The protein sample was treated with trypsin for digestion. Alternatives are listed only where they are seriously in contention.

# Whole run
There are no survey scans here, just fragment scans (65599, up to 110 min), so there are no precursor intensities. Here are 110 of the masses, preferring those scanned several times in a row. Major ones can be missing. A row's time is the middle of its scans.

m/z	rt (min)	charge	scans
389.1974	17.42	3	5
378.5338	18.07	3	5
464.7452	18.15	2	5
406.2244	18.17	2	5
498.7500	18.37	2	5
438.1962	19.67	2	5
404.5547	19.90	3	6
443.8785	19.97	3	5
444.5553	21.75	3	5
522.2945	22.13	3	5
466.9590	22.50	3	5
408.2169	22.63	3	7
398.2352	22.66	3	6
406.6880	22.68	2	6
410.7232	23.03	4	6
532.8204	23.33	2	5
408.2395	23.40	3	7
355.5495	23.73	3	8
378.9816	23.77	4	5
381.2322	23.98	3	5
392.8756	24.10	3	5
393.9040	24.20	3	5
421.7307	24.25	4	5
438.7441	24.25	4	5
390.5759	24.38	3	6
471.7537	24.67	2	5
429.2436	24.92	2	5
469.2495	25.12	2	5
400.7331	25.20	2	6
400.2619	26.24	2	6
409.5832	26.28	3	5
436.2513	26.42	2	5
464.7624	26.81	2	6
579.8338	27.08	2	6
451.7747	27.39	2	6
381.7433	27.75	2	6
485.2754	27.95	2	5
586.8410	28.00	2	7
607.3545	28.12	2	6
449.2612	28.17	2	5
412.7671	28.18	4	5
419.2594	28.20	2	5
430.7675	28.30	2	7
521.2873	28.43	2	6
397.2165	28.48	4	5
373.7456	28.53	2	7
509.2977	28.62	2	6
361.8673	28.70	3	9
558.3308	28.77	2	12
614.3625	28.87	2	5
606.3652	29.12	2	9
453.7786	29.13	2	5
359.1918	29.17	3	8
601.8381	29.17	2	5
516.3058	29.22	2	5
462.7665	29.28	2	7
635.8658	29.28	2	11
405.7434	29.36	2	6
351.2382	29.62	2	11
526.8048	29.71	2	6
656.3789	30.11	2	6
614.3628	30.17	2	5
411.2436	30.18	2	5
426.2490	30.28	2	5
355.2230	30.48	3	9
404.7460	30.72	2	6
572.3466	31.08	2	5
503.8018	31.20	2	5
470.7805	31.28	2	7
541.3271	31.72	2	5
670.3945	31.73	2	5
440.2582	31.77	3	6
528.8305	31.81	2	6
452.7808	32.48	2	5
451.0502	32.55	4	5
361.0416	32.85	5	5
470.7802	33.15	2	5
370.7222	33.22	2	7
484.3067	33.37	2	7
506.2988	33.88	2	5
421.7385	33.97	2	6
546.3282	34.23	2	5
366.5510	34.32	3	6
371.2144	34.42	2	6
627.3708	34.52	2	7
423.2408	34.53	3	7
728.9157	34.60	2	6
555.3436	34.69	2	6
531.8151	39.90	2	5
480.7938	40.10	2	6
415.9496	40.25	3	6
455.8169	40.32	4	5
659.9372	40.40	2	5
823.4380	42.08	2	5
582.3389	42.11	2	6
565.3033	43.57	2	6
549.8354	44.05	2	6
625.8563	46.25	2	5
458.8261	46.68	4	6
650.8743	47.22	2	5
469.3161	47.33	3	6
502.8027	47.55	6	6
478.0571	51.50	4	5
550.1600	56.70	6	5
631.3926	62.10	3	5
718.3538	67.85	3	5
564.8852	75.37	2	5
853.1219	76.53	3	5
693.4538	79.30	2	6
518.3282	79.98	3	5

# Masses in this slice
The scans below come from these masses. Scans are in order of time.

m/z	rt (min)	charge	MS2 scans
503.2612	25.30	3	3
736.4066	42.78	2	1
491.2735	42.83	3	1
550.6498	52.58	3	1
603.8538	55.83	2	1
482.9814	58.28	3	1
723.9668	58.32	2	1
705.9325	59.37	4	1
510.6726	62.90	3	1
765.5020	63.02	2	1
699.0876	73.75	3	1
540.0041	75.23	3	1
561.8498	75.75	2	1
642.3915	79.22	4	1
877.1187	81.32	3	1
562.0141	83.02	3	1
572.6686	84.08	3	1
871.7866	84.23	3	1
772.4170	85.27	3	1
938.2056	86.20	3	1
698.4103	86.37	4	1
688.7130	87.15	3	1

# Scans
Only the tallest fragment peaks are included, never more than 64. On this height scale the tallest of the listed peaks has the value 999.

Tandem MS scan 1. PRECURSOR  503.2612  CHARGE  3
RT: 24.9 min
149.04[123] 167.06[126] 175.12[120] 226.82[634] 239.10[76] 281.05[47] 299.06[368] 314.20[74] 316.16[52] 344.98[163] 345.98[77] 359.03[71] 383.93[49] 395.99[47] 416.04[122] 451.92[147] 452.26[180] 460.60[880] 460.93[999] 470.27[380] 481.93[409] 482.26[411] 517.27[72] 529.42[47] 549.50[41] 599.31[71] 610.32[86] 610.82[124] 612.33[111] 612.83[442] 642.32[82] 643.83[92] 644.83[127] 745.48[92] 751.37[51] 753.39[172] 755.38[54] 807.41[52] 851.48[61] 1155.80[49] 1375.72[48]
Marked peaks:
  175.12 y1
  470.27 y4
  599.31 y5
  753.39 y7
  755.38 b3
  481.93 precursor-CH4SO+++
  482.26 precursor-CH4SO+++ isotope
Candidate peptides: {"[TMTpro]-M[Oxidation]M[Oxidation]RPGEPPTR": "highly likely, 90%"}

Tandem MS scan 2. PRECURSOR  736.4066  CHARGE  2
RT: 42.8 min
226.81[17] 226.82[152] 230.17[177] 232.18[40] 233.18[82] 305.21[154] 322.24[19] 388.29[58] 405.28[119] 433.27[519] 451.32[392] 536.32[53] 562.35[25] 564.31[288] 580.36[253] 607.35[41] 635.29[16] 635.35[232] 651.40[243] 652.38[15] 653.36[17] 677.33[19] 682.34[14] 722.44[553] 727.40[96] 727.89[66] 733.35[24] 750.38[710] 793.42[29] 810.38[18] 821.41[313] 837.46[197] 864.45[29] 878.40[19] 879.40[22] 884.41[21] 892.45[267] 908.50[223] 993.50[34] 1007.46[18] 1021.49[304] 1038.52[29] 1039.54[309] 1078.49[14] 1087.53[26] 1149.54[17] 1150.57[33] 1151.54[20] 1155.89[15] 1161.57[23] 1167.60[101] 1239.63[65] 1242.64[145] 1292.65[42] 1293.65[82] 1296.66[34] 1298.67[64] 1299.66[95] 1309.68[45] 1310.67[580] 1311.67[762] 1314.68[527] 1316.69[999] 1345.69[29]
Marked peaks:
  451.32 y1
  580.36 y2
  651.40 y3
  722.44 y4
  837.46 y5
  908.50 y6
  1039.54 y7
  433.27 b1
  564.31 b2
  635.35 b3
  750.38 b4
  821.41 b5
  892.45 b6
  1021.49 b7
  562.35 y2-H2O
  733.35 b4-NH3
  405.28 a1
  536.32 a2
  607.35 a3
  793.42 a5
  864.45 a6
  993.50 a7
  727.40 precursor-H2O++
  727.89 precursor-NH3++
  305.21 intact tag
Candidate peptides: {"[TMTpro]-QMADAAEK[TMTpro]": "almost certain, 99%"}

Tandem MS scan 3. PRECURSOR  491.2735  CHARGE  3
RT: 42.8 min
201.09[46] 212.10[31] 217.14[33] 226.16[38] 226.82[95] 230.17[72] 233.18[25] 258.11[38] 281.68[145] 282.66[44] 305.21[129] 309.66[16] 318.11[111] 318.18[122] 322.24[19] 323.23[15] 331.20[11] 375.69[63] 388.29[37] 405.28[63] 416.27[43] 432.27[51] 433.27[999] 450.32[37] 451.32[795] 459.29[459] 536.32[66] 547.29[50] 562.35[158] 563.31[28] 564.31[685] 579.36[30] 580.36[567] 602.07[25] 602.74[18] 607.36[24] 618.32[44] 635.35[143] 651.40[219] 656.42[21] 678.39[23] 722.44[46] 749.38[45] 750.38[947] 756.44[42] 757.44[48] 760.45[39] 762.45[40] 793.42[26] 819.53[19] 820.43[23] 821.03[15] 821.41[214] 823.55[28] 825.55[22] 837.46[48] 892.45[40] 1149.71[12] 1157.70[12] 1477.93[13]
Same neutral mass as scan 2, at another charge and at about the same time. Shared peaks include scan 2's b4, b5, b6, y1, y2, y3, y4 and y5.
Marked peaks:
  451.32 y1
  226.16 y1++
  580.36 y2
  651.40 y3
  722.44 y4
  837.46 y5
  433.27 b1
  564.31 b2
  635.35 b3
  750.38 b4
  821.41 b5
  892.45 b6
  562.35 y2-H2O
  281.68 y2-H2O++
  547.29 b2-NH3
  618.32 b3-NH3
  405.28 a1
  536.32 a2
  607.36 a3
  793.42 a5
  201.09 AE internal
  258.11 ADA internal
  318.11 MAD internal
  305.21 intact tag
Candidate peptides: {"[TMTpro]-QMADAAEK[TMTpro]": "almost certain, 99%"}

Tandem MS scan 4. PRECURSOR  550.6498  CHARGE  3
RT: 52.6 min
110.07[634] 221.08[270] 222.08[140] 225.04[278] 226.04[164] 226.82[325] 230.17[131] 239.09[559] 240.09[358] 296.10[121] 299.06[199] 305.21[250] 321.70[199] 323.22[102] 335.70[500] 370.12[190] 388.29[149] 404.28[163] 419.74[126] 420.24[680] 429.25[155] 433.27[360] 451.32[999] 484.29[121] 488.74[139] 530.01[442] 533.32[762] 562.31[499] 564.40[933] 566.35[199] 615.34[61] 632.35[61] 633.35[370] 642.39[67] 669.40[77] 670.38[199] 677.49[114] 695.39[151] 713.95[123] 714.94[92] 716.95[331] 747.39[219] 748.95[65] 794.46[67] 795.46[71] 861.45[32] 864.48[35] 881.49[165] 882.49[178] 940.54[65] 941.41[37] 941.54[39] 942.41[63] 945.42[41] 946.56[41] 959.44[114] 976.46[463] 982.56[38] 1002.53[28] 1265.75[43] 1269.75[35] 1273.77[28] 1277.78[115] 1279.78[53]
Marked peaks:
  451.32 y1
  566.35 y2
  695.39 y3
  794.46 y4
  881.49 y5
  420.24 b1
  533.32 b2
  670.38 b3
  335.70 b3++
  419.74 b5-H2O++
  642.39 a3
  110.07 Imm-H
  305.21 intact tag
  882.49 y5 isotope
Candidate peptides: {"[TMTpro]-DLHVSVEDK[TMTpro]": "almost certain, 99%"}

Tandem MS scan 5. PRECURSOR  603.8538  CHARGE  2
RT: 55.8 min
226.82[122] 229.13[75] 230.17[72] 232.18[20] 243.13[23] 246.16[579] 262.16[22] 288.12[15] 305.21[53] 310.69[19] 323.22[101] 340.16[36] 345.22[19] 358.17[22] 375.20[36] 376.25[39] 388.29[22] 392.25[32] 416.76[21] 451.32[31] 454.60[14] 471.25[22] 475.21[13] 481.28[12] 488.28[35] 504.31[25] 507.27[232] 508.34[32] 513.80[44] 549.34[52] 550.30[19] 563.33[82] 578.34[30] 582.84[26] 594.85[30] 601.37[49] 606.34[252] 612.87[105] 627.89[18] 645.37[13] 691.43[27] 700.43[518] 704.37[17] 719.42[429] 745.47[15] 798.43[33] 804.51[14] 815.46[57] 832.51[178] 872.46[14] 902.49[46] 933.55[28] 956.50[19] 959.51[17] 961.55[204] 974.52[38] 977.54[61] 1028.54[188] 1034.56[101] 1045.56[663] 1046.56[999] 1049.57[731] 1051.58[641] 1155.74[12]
Marked peaks:
  246.16 y2
  375.20 y3
  488.28 y4
  601.37 y5
  700.43 y6
  815.46 y7
  392.25 b1
  507.27 b2
  606.34 b3
  719.42 b4
  832.51 b5
  961.55 b6
  229.13 y2-NH3
  358.17 y3-NH3
  471.25 y4-NH3
  798.43 y7-NH3
  578.34 a3
  691.43 a4
  804.51 a5
  933.55 a6
  594.85 precursor-H2O++
  305.21 intact tag
Candidate peptides: {"[TMTpro]-SDVLLEAR": "almost certain, 99%"}

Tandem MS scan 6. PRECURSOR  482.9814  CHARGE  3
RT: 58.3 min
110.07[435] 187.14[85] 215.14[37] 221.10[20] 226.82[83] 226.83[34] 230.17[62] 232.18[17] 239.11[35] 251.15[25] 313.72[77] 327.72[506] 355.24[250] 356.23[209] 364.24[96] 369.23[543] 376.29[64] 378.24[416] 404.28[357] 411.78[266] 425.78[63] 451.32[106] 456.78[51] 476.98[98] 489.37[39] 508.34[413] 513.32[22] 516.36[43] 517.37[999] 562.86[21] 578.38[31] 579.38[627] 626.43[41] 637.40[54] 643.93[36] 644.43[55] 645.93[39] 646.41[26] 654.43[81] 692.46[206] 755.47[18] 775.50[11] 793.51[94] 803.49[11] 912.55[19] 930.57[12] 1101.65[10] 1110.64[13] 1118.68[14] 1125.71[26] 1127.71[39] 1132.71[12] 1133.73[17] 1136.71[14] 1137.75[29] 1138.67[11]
Marked peaks:
  451.32 y1
  508.34 y2
  579.38 y3
  692.46 y4
  793.51 y5
  930.57 y6
  404.28 b1
  517.37 b2
  654.43 b3
  327.72 b3++
  755.47 b4
  378.24 b4++
  775.50 y5-H2O
  912.55 y6-H2O
  456.78 y6-H2O++
  513.32 y7-H2O++
  369.23 b4-H2O++
  425.78 b5-H2O++
  376.29 a1
  489.37 a2
  626.43 a3
  476.98 precursor-H2O+++
  187.14 TL-CO internal
  215.14 TL internal
  221.10 HT-H2O internal
  239.11 HT internal
  251.15 LH internal
  110.07 Imm-H
Candidate peptides: {"[TMTpro]-VLHTLAGK[TMTpro]": "almost certain, 99%"}

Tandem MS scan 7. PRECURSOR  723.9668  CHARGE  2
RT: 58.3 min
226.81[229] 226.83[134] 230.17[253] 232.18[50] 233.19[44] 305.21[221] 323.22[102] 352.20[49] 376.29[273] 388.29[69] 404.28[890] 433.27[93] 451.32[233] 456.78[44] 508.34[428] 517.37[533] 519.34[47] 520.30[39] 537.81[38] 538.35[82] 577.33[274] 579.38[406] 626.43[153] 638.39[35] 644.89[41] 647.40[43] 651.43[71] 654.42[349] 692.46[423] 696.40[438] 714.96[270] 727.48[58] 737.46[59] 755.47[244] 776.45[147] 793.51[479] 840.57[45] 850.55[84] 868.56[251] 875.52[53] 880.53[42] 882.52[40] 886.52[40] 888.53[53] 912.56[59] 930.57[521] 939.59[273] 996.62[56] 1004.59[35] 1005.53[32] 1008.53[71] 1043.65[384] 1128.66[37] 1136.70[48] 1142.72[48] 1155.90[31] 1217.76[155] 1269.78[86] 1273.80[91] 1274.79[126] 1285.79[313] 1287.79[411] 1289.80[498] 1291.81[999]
The same neutral mass as scan 6, at another charge and at about the same time. Shared peaks include that scan's b3, b4, y1, y2, y3, y4, y5 and y6.
Marked peaks:
  451.32 y1
  508.34 y2
  579.38 y3
  692.46 y4
  793.51 y5
  930.57 y6
  1043.65 y7
  404.28 b1
  517.37 b2
  654.42 b3
  755.47 b4
  868.56 b5
  939.59 b6
  996.62 b7
  912.56 y6-H2O
  456.78 y6-H2O++
  737.46 b4-H2O
  850.55 b5-H2O
  376.29 a1
  626.43 a3
  727.48 a4
  840.57 a5
  714.96 precursor-H2O++
  352.20 LHT internal
  305.21 intact tag
Candidate peptides: {"[TMTpro]-VLHTLAGK[TMTpro]": "almost certain, 99%"}

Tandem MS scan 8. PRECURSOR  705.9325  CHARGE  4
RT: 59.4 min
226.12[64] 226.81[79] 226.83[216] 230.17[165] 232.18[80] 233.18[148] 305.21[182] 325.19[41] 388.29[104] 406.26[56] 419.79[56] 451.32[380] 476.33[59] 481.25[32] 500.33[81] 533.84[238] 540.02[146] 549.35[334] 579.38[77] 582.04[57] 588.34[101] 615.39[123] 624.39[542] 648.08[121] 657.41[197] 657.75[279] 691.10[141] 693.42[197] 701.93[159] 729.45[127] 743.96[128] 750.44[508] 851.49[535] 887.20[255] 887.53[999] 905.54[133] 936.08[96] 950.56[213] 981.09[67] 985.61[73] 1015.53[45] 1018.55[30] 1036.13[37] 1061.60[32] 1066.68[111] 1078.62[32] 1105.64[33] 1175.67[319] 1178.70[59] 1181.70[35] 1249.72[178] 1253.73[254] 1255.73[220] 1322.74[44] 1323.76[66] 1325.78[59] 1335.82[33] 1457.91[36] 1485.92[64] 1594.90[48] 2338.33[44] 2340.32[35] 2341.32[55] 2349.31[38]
Marked peaks:
  451.32 y1
  579.38 y2
  693.42 y4
  750.44 y5
  851.49 y6
  950.56 y7
  1078.62 y8
  1175.67 y9
  588.34 y9++
  1322.74 y10
  406.26 b1
  419.79 b2++
  476.33 b3++
  1066.68 b4
  533.84 b4++
  500.33 b5+++
  549.35 b6+++
  936.08 b8++
  624.39 b8+++
  985.61 b9++
  657.41 b9+++
  1036.13 b10++
  691.10 b10+++
  1061.60 y8-NH3
  226.12 PQ internal
  325.19 PQV internal
  305.21 intact tag
  657.75 b9+++ isotope
Candidate peptides: {"[TMTpro]-TK[TMTpro]IDK[TMTpro]FPQVTGGGQK[TMTpro]": "almost certain, 99%"}

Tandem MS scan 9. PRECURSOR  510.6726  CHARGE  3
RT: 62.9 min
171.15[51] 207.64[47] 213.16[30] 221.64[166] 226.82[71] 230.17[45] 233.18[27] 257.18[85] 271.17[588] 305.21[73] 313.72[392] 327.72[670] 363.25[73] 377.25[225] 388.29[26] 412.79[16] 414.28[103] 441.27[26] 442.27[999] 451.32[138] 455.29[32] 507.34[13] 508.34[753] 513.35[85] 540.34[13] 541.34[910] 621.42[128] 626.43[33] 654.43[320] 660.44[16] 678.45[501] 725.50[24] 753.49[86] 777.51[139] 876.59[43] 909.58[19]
Marked peaks:
  451.32 y1
  508.34 y2
  621.42 y3
  678.45 y4
  777.51 y5
  876.59 y6
  442.27 b1
  221.64 b1++
  541.34 b2
  271.17 b2++
  654.43 b3
  327.72 b3++
  753.49 b4
  377.25 b4++
  909.58 b6
  455.29 b6++
  660.44 y4-H2O
  414.28 a1
  513.35 a2
  626.43 a3
  725.50 a4
  213.16 VI internal
  305.21 intact tag
Candidate peptides: {"[TMTpro]-HVIVVGLGK[TMTpro]": "almost certain, 99%"}

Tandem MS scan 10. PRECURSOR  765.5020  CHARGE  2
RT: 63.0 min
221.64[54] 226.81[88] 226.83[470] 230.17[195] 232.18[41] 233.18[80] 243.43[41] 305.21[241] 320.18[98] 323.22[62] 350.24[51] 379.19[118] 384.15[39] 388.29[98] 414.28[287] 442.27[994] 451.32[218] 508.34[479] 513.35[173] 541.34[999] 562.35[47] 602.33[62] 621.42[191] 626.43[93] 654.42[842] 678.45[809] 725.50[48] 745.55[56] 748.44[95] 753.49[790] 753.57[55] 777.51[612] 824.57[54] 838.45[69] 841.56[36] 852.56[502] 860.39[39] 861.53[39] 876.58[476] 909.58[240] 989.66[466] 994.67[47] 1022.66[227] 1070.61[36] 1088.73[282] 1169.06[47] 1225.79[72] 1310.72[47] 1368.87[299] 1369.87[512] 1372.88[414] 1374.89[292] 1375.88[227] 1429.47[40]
Same neutral mass as scan 9, at another charge and at about the same time. The peaks in common include scan 9's b4, b6, y1, y2, y3, y4, y5 and y6.
Marked peaks:
  451.32 y1
  508.34 y2
  621.42 y3
  678.45 y4
  777.51 y5
  876.58 y6
  989.66 y7
  1088.73 y8
  442.27 b1
  541.34 b2
  654.42 b3
  753.49 b4
  852.56 b5
  909.58 b6
  1022.66 b7
  414.28 a1
  513.35 a2
  626.43 a3
  725.50 a4
  824.57 a5
  994.67 a7
  305.21 intact tag
Candidate peptides: {"[TMTpro]-HVIVVGLGK[TMTpro]": "almost certain, 99%"}

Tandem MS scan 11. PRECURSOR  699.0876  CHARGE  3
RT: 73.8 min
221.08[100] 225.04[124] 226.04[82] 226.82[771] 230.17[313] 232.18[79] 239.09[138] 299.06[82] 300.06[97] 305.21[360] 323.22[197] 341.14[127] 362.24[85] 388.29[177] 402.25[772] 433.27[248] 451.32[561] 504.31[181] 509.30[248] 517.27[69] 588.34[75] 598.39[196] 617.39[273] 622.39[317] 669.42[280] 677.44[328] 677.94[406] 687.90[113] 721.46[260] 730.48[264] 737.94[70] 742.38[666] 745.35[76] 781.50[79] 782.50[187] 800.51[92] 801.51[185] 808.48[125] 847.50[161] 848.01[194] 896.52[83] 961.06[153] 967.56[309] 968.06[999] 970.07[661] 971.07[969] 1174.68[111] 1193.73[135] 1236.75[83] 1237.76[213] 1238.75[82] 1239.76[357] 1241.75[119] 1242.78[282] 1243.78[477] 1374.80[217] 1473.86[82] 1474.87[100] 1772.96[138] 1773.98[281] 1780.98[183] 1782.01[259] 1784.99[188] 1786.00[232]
Marked peaks:
  402.25 y3
  517.27 y4
  742.38 y6
  1174.68 y7
  1374.80 y9
  687.90 y9++
  1473.86 y10
  362.24 b1
  509.30 b2
  622.39 b3
  721.46 b4
  808.48 b5
  677.44 b7++
  847.50 b10++
  961.06 b12++
  341.14 PQD internal
  730.48 SLK[TMTpro]P internal
  305.21 intact tag
  677.94 b7++ isotope
  848.01 b10++ isotope
  1474.87 y10 isotope
Candidate peptides: {"[TMTpro]-GFLVSLK[TMTpro]PQDVQR": "almost certain, 99%"}

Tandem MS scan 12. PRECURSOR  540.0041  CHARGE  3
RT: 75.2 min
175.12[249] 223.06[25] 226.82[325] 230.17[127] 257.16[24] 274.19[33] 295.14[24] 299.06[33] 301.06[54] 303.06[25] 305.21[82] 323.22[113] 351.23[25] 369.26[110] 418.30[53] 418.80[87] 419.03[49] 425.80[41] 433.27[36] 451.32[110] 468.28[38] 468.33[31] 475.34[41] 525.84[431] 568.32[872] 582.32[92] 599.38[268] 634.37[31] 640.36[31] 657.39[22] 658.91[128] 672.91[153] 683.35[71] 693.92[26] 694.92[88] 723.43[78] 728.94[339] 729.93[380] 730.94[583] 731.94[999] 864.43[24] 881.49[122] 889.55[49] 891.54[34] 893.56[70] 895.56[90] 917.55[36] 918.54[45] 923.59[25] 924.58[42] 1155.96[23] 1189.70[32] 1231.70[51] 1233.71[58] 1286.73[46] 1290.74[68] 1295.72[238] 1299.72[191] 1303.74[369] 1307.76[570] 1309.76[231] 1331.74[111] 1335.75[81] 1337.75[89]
Marked peaks:
  175.12 y1
  274.19 y2
  568.32 y4
  683.35 y5
  881.49 y7
  369.26 b1++
  418.80 b2++
  468.33 b3++
  525.84 b4++
  599.38 b5++
  672.91 b6++
  257.16 y2-NH3
  305.21 intact tag
Candidate peptides: {"[TMTpro]-K[TMTpro]VVDFFVR": "almost certain, 99%"}

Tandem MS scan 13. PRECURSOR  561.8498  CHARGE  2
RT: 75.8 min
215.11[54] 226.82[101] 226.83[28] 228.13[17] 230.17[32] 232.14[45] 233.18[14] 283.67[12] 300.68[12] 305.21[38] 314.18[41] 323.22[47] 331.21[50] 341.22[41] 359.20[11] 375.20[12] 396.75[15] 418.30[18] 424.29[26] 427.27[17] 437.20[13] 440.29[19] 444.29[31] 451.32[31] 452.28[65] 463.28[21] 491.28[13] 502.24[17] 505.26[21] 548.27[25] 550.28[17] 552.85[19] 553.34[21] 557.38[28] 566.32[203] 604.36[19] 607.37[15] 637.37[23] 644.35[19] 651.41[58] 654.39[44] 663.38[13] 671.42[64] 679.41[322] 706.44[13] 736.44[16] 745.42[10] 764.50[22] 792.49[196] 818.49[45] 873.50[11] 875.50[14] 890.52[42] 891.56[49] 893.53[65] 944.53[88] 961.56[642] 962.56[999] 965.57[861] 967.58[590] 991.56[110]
Marked peaks:
  232.14 y2
  331.21 y3
  444.29 y4
  557.38 y5
  671.42 y6
  452.28 b1
  566.32 b2
  679.41 b3
  792.49 b4
  891.56 b5
  215.11 y2-NH3
  314.18 y3-NH3
  427.27 y4-NH3
  654.39 y6-NH3
  424.29 a1
  651.41 a3
  764.50 a4
  552.85 precursor-H2O++
  553.34 precursor-NH3++
  341.22 NLL internal
  440.29 NLLV internal
  305.21 intact tag
Candidate peptides: {"[TMTpro]-FNLLVGR": "almost certain, 99%"}

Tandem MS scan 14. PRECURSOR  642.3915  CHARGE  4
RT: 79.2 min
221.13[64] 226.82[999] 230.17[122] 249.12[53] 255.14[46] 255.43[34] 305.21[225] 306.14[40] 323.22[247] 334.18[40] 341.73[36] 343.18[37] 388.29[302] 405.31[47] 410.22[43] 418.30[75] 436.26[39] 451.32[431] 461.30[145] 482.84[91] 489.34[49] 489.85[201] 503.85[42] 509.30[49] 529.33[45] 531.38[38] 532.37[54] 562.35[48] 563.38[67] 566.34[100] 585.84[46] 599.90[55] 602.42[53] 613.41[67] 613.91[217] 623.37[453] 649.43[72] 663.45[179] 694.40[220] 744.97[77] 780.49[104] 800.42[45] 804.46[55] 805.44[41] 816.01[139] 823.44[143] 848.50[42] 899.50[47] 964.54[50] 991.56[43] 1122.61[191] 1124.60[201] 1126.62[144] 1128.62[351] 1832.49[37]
Marked peaks:
  451.32 y1
  566.34 y2
  623.37 y3
  694.40 y4
  823.44 y5
  249.12 b2
  613.91 b5++
  663.45 b6++
  744.97 b7++
  780.49 b8++
  816.01 b9++
  805.44 y5-H2O
  221.13 a2
  306.14 YAA internal
  334.18 VYA internal
  305.21 intact tag
Candidate peptides: {"TFIK[TMTpro]K[TMTpro]VYAAIEAGDK[TMTpro]": "almost certain, 99%"}

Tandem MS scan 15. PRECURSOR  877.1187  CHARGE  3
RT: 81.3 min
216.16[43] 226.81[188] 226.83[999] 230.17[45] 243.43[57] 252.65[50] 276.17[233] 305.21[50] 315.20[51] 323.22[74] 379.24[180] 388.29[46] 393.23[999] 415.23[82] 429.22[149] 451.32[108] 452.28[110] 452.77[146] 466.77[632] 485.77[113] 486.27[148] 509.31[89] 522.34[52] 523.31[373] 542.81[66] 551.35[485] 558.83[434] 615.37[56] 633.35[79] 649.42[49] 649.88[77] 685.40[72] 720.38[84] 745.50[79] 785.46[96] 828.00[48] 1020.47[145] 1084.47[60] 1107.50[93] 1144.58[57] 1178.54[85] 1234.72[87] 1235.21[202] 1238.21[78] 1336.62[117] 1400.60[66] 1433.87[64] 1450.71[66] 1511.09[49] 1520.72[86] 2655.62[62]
Marked peaks:
  276.17 y2
  1084.47 y9
  1400.60 y13
  452.28 b1
  551.35 b2
  785.46 b4
  393.23 b4++
  466.77 b5++
  523.31 b6++
  558.83 b7++
  615.37 b8++
  1020.47 y9-CH4SO
  1107.50 y10-CH4SO
  1178.54 y11-CH4SO
  1336.62 y13-CH4SO
  649.88 b9-H2O++
  685.40 b10-H2O++
  305.21 intact tag
Candidate peptides: {"[TMTpro]-FVPHFIALSAASPYM[Oxidation]QGTDTR": "highly likely, 90%"}

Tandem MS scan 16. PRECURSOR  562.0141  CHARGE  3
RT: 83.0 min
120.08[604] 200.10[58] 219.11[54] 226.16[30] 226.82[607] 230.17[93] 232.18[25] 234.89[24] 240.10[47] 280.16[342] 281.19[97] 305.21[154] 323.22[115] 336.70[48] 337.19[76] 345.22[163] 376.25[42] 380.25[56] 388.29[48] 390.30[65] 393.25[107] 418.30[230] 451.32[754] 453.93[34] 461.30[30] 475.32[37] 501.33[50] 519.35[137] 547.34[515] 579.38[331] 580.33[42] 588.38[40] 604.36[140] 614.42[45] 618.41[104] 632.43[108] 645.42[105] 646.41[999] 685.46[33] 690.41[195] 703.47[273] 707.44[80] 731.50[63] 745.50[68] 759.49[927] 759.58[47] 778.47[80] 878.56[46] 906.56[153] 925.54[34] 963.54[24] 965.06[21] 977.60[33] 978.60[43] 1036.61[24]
Marked peaks:
  451.32 y1
  226.16 y1++
  579.38 y2
  707.44 y3
  778.47 y4
  925.54 y5
  418.30 b1
  547.34 b2
  646.41 b3
  759.49 b4
  906.56 b5
  977.60 b6
  690.41 y3-NH3
  390.30 a1
  519.35 a2
  618.41 a3
  731.50 a4
  878.56 a5
  200.10 AQ internal
  219.11 FA internal
  120.08 Imm-F
  305.21 intact tag
Candidate peptides: {"[TMTpro]-LEVLFAQQK[TMTpro]": "almost certain, 99%"}

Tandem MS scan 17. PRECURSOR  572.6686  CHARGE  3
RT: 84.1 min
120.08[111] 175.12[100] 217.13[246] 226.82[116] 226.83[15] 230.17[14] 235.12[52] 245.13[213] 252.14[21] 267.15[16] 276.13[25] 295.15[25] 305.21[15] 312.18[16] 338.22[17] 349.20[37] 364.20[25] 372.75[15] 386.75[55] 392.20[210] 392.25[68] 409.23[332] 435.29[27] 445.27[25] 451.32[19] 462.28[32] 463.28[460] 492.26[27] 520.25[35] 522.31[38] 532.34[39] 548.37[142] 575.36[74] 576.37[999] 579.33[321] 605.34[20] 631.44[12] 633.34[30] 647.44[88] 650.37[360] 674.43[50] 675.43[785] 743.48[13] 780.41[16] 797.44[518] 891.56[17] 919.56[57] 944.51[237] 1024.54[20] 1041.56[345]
Marked peaks:
  175.12 y1
  312.18 y2
  409.23 y3
  522.31 y4
  579.33 y5
  650.37 y6
  797.44 y7
  944.51 y8
  1041.56 y9
  392.25 b1
  463.28 b2
  576.37 b3
  675.43 b4
  919.56 b6
  295.15 y2-NH3
  392.20 y3-NH3
  633.34 y6-NH3
  780.41 y7-NH3
  1024.54 y9-NH3
  445.27 b2-H2O
  435.29 a2
  548.37 a3
  647.44 a4
  891.56 a6
  217.13 PF-CO internal
  235.12 PH internal
  245.13 PF internal
  276.13 FAG internal
  520.25 PFFAG internal
  120.08 Imm-F
  305.21 intact tag
Candidate peptides: {"[TMTpro]-SALVPFFAGIPHR": "almost certain, 99%"}

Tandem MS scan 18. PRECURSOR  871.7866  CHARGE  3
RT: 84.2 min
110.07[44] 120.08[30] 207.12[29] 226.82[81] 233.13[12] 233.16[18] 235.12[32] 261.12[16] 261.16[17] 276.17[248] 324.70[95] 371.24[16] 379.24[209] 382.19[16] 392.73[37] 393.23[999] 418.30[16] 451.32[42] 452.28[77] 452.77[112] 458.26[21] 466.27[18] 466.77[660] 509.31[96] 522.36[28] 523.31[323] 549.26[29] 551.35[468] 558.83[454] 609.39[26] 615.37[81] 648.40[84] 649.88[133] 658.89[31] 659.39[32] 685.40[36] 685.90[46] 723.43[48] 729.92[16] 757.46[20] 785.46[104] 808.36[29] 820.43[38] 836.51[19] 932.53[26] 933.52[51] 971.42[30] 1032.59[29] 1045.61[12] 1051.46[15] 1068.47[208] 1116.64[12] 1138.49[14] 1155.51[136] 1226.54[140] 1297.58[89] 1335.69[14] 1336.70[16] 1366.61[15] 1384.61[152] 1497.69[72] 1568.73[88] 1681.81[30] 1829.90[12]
Compared with scan 15, this peptide measures about 16.00 Da lighter. The peaks in common include scan 15's b2, b4, b4++, b5++, b6++, b7++, b8++ and y2. Moved by the same mass: that scan's y9 to 1068.47, y13 to 1384.61.
Marked peaks:
  276.17 y2
  549.26 y5
  808.36 y7
  971.42 y8
  1068.47 y9
  1155.51 y10
  1226.54 y11
  1297.58 y12
  1384.61 y13
  1497.69 y14
  1568.73 y15
  1681.81 y16
  452.28 b1
  551.35 b2
  648.40 b3
  785.46 b4
  393.23 b4++
  932.53 b5
  466.77 b5++
  1045.61 b6
  523.31 b6++
  1116.64 b7
  558.83 b7++
  615.37 b8++
  658.89 b9++
  729.92 b11++
  1051.46 y9-NH3
  1138.49 y10-NH3
  1366.61 y13-H2O
  649.88 b9-H2O++
  685.40 b10-H2O++
  757.46 a4
  207.12 PH-CO internal
  233.13 PY-CO internal
  233.16 FI-CO internal
  235.12 PH internal
  261.12 PY internal
  261.16 FI internal
  382.19 PHF internal
  110.07 Imm-H
  120.08 Imm-F
  659.39 b9++ isotope
  685.90 b10-H2O++ isotope
Candidate peptides: {"[TMTpro]-FVPHFIALSAASPYMQGTDTR": "almost certain, 99%"}
Probably co-isolated: [TMTpro]-IEDGTIVTSDIADAAINSAK[TMTpro]/3 at m/z 871.48, with y1 451.32, y2 522.36, y3 609.39, y4 723.43, b5 820.43, y5 836.51, b6 933.52, b7 1032.59, b10 1335.69

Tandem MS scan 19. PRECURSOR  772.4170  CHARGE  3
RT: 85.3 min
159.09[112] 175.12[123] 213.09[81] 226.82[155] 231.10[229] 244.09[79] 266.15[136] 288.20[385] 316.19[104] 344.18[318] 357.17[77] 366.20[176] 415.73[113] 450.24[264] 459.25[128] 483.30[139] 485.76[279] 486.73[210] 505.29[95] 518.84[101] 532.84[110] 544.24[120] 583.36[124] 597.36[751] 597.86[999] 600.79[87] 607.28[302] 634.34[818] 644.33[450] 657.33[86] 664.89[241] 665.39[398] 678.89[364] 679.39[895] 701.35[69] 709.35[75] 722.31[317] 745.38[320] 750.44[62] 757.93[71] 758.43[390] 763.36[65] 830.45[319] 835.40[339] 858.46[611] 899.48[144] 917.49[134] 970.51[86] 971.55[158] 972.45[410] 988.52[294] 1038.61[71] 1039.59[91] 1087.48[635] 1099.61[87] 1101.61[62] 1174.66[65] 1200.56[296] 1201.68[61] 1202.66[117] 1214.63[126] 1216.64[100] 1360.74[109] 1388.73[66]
Marked peaks:
  175.12 y1
  288.20 y2
  644.33 y6
  745.38 y7
  858.46 y8
  971.55 y9
  1099.61 y10
  1214.63 y11
  505.29 b2
  634.34 b3
  830.45 b5
  917.49 b6
  988.52 b7
  1101.61 b8
  1216.64 b9
  899.48 b6-H2O
  357.17 IDQ internal
Candidate peptides: {"[TMTpro]-AEEPVSAIDQILTPSGDIR": "almost certain, 99%"}

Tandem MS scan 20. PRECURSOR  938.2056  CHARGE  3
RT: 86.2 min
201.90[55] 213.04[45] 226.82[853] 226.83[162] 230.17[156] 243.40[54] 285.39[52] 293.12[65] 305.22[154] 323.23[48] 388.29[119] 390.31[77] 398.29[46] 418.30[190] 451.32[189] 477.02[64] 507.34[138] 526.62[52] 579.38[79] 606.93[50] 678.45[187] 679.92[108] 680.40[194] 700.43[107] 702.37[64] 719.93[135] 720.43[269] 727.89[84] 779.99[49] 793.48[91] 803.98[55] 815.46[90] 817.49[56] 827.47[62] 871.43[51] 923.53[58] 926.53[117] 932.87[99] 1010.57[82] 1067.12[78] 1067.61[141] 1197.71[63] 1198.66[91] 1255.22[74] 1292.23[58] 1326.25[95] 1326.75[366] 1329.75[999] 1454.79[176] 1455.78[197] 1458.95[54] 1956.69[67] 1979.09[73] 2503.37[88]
Marked peaks:
  451.32 y1
  579.38 y2
  678.45 y3
  793.48 y4
  1454.79 y11
  727.89 y11++
  1067.12 y14++
  418.30 b1
  680.40 b3
  827.47 b4
  926.53 b5
  679.92 b6++
  1010.57 b13++
  719.93 b7-NH3++
  390.31 a1
  305.22 intact tag
  1067.61 y14++ isotope
  1455.78 y11 isotope
Candidate peptides: {"[TMTpro]-IFDFVK[TMTpro]PGVITGDDVQK[TMTpro] plus a sodium ion in place of a proton (+21.982 Da), site not determined": "highly likely, 90%"}

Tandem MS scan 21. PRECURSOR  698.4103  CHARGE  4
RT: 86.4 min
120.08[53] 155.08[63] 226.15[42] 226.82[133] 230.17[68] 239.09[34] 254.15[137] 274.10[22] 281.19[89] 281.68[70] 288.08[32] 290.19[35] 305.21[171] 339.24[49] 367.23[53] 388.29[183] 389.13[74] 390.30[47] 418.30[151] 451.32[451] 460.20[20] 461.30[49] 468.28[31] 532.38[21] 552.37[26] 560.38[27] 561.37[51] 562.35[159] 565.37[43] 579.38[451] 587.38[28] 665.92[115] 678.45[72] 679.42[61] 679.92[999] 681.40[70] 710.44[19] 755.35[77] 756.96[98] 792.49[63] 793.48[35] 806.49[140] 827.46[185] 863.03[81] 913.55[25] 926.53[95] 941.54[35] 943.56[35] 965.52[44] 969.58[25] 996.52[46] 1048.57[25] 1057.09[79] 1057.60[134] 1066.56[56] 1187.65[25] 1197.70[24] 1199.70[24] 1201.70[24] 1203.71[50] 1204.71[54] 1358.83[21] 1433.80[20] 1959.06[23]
Against scan 20, this peptide measures about 21.98 Da lighter. Recurring here: scan 20's b1, b4, b5, b6++, y1, y2, y3 and y4.
Marked peaks:
  451.32 y1
  579.38 y2
  290.19 y2++
  678.45 y3
  793.48 y4
  965.52 y6
  1066.56 y7
  418.30 b1
  565.37 b2
  827.46 b4
  926.53 b5
  1358.83 b6
  679.92 b6++
  756.96 b8++
  806.49 b9++
  863.03 b10++
  913.55 b11++
  1057.09 b14++
  561.37 y2-H2O
  562.35 y2-NH3
  281.68 y2-NH3++
  390.30 a1
  155.08 PG internal
  254.15 PGV internal
  274.10 TGD internal
  288.08 GDD internal
  367.23 PGVI internal
  389.13 TGDD internal
  468.28 PGVIT internal
  532.38 VK[TMTpro] internal
  587.38 K[TMTpro]PG internal
  120.08 Imm-F
  305.21 intact tag
  1057.60 b14++ isotope
Candidate peptides: {"[TMTpro]-IFDFVK[TMTpro]PGVITGDDVQK[TMTpro]": "almost certain, 99%"}

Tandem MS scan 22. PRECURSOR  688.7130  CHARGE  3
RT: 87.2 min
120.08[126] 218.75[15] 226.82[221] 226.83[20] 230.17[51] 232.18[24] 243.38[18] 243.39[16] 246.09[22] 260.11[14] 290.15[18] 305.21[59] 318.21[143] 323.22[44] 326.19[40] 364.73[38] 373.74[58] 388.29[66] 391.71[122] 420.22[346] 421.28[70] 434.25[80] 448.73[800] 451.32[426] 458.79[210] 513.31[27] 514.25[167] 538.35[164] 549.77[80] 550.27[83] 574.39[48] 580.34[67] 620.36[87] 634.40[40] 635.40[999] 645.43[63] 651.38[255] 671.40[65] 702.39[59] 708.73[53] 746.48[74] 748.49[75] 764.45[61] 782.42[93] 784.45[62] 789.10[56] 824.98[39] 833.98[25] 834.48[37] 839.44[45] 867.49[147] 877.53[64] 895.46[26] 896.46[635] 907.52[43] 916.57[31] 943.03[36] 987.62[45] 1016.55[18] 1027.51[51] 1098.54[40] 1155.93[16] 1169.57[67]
Marked peaks:
  451.32 y1
  538.35 y2
  635.40 y3
  318.21 y3++
  748.49 y4
  580.34 b3
  651.38 b4
  782.42 b5
  839.44 b6
  896.46 b7
  1027.51 b8
  1098.54 b9
  1169.57 b10
  246.09 MGG internal
  260.11 AMG internal
  290.15 AFA internal
  120.08 Imm-F
  305.21 intact tag
Candidate peptides: {"[TMTpro]-GAFAMGGMAAFIPSK[TMTpro]": "almost certain, 99%"}

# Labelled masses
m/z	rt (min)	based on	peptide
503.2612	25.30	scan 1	[TMTpro]-M[Oxidation]M[Oxidation]RPGEPPTR
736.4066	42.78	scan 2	[TMTpro]-QMADAAEK[TMTpro]
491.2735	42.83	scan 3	[TMTpro]-QMADAAEK[TMTpro]
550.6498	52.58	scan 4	[TMTpro]-DLHVSVEDK[TMTpro]
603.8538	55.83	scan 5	[TMTpro]-SDVLLEAR
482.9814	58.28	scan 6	[TMTpro]-VLHTLAGK[TMTpro]
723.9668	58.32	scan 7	[TMTpro]-VLHTLAGK[TMTpro]
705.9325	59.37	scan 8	[TMTpro]-TK[TMTpro]IDK[TMTpro]FPQVTGGGQK[TMTpro]
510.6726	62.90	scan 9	[TMTpro]-HVIVVGLGK[TMTpro]
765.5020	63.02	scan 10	[TMTpro]-HVIVVGLGK[TMTpro]
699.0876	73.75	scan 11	[TMTpro]-GFLVSLK[TMTpro]PQDVQR
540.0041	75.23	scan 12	[TMTpro]-K[TMTpro]VVDFFVR
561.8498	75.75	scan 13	[TMTpro]-FNLLVGR
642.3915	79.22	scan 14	TFIK[TMTpro]K[TMTpro]VYAAIEAGDK[TMTpro]
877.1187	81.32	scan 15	[TMTpro]-FVPHFIALSAASPYM[Oxidation]QGTDTR
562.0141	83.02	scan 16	[TMTpro]-LEVLFAQQK[TMTpro]
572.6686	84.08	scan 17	[TMTpro]-SALVPFFAGIPHR
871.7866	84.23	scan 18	[TMTpro]-FVPHFIALSAASPYMQGTDTR
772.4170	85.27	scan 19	[TMTpro]-AEEPVSAIDQILTPSGDIR
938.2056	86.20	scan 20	[TMTpro]-IFDFVK[TMTpro]PGVITGDDVQK[TMTpro] plus a sodium ion in place of a proton (+21.982 Da), site not determined
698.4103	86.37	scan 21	[TMTpro]-IFDFVK[TMTpro]PGVITGDDVQK[TMTpro]
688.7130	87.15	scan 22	[TMTpro]-GAFAMGGMAAFIPSK[TMTpro]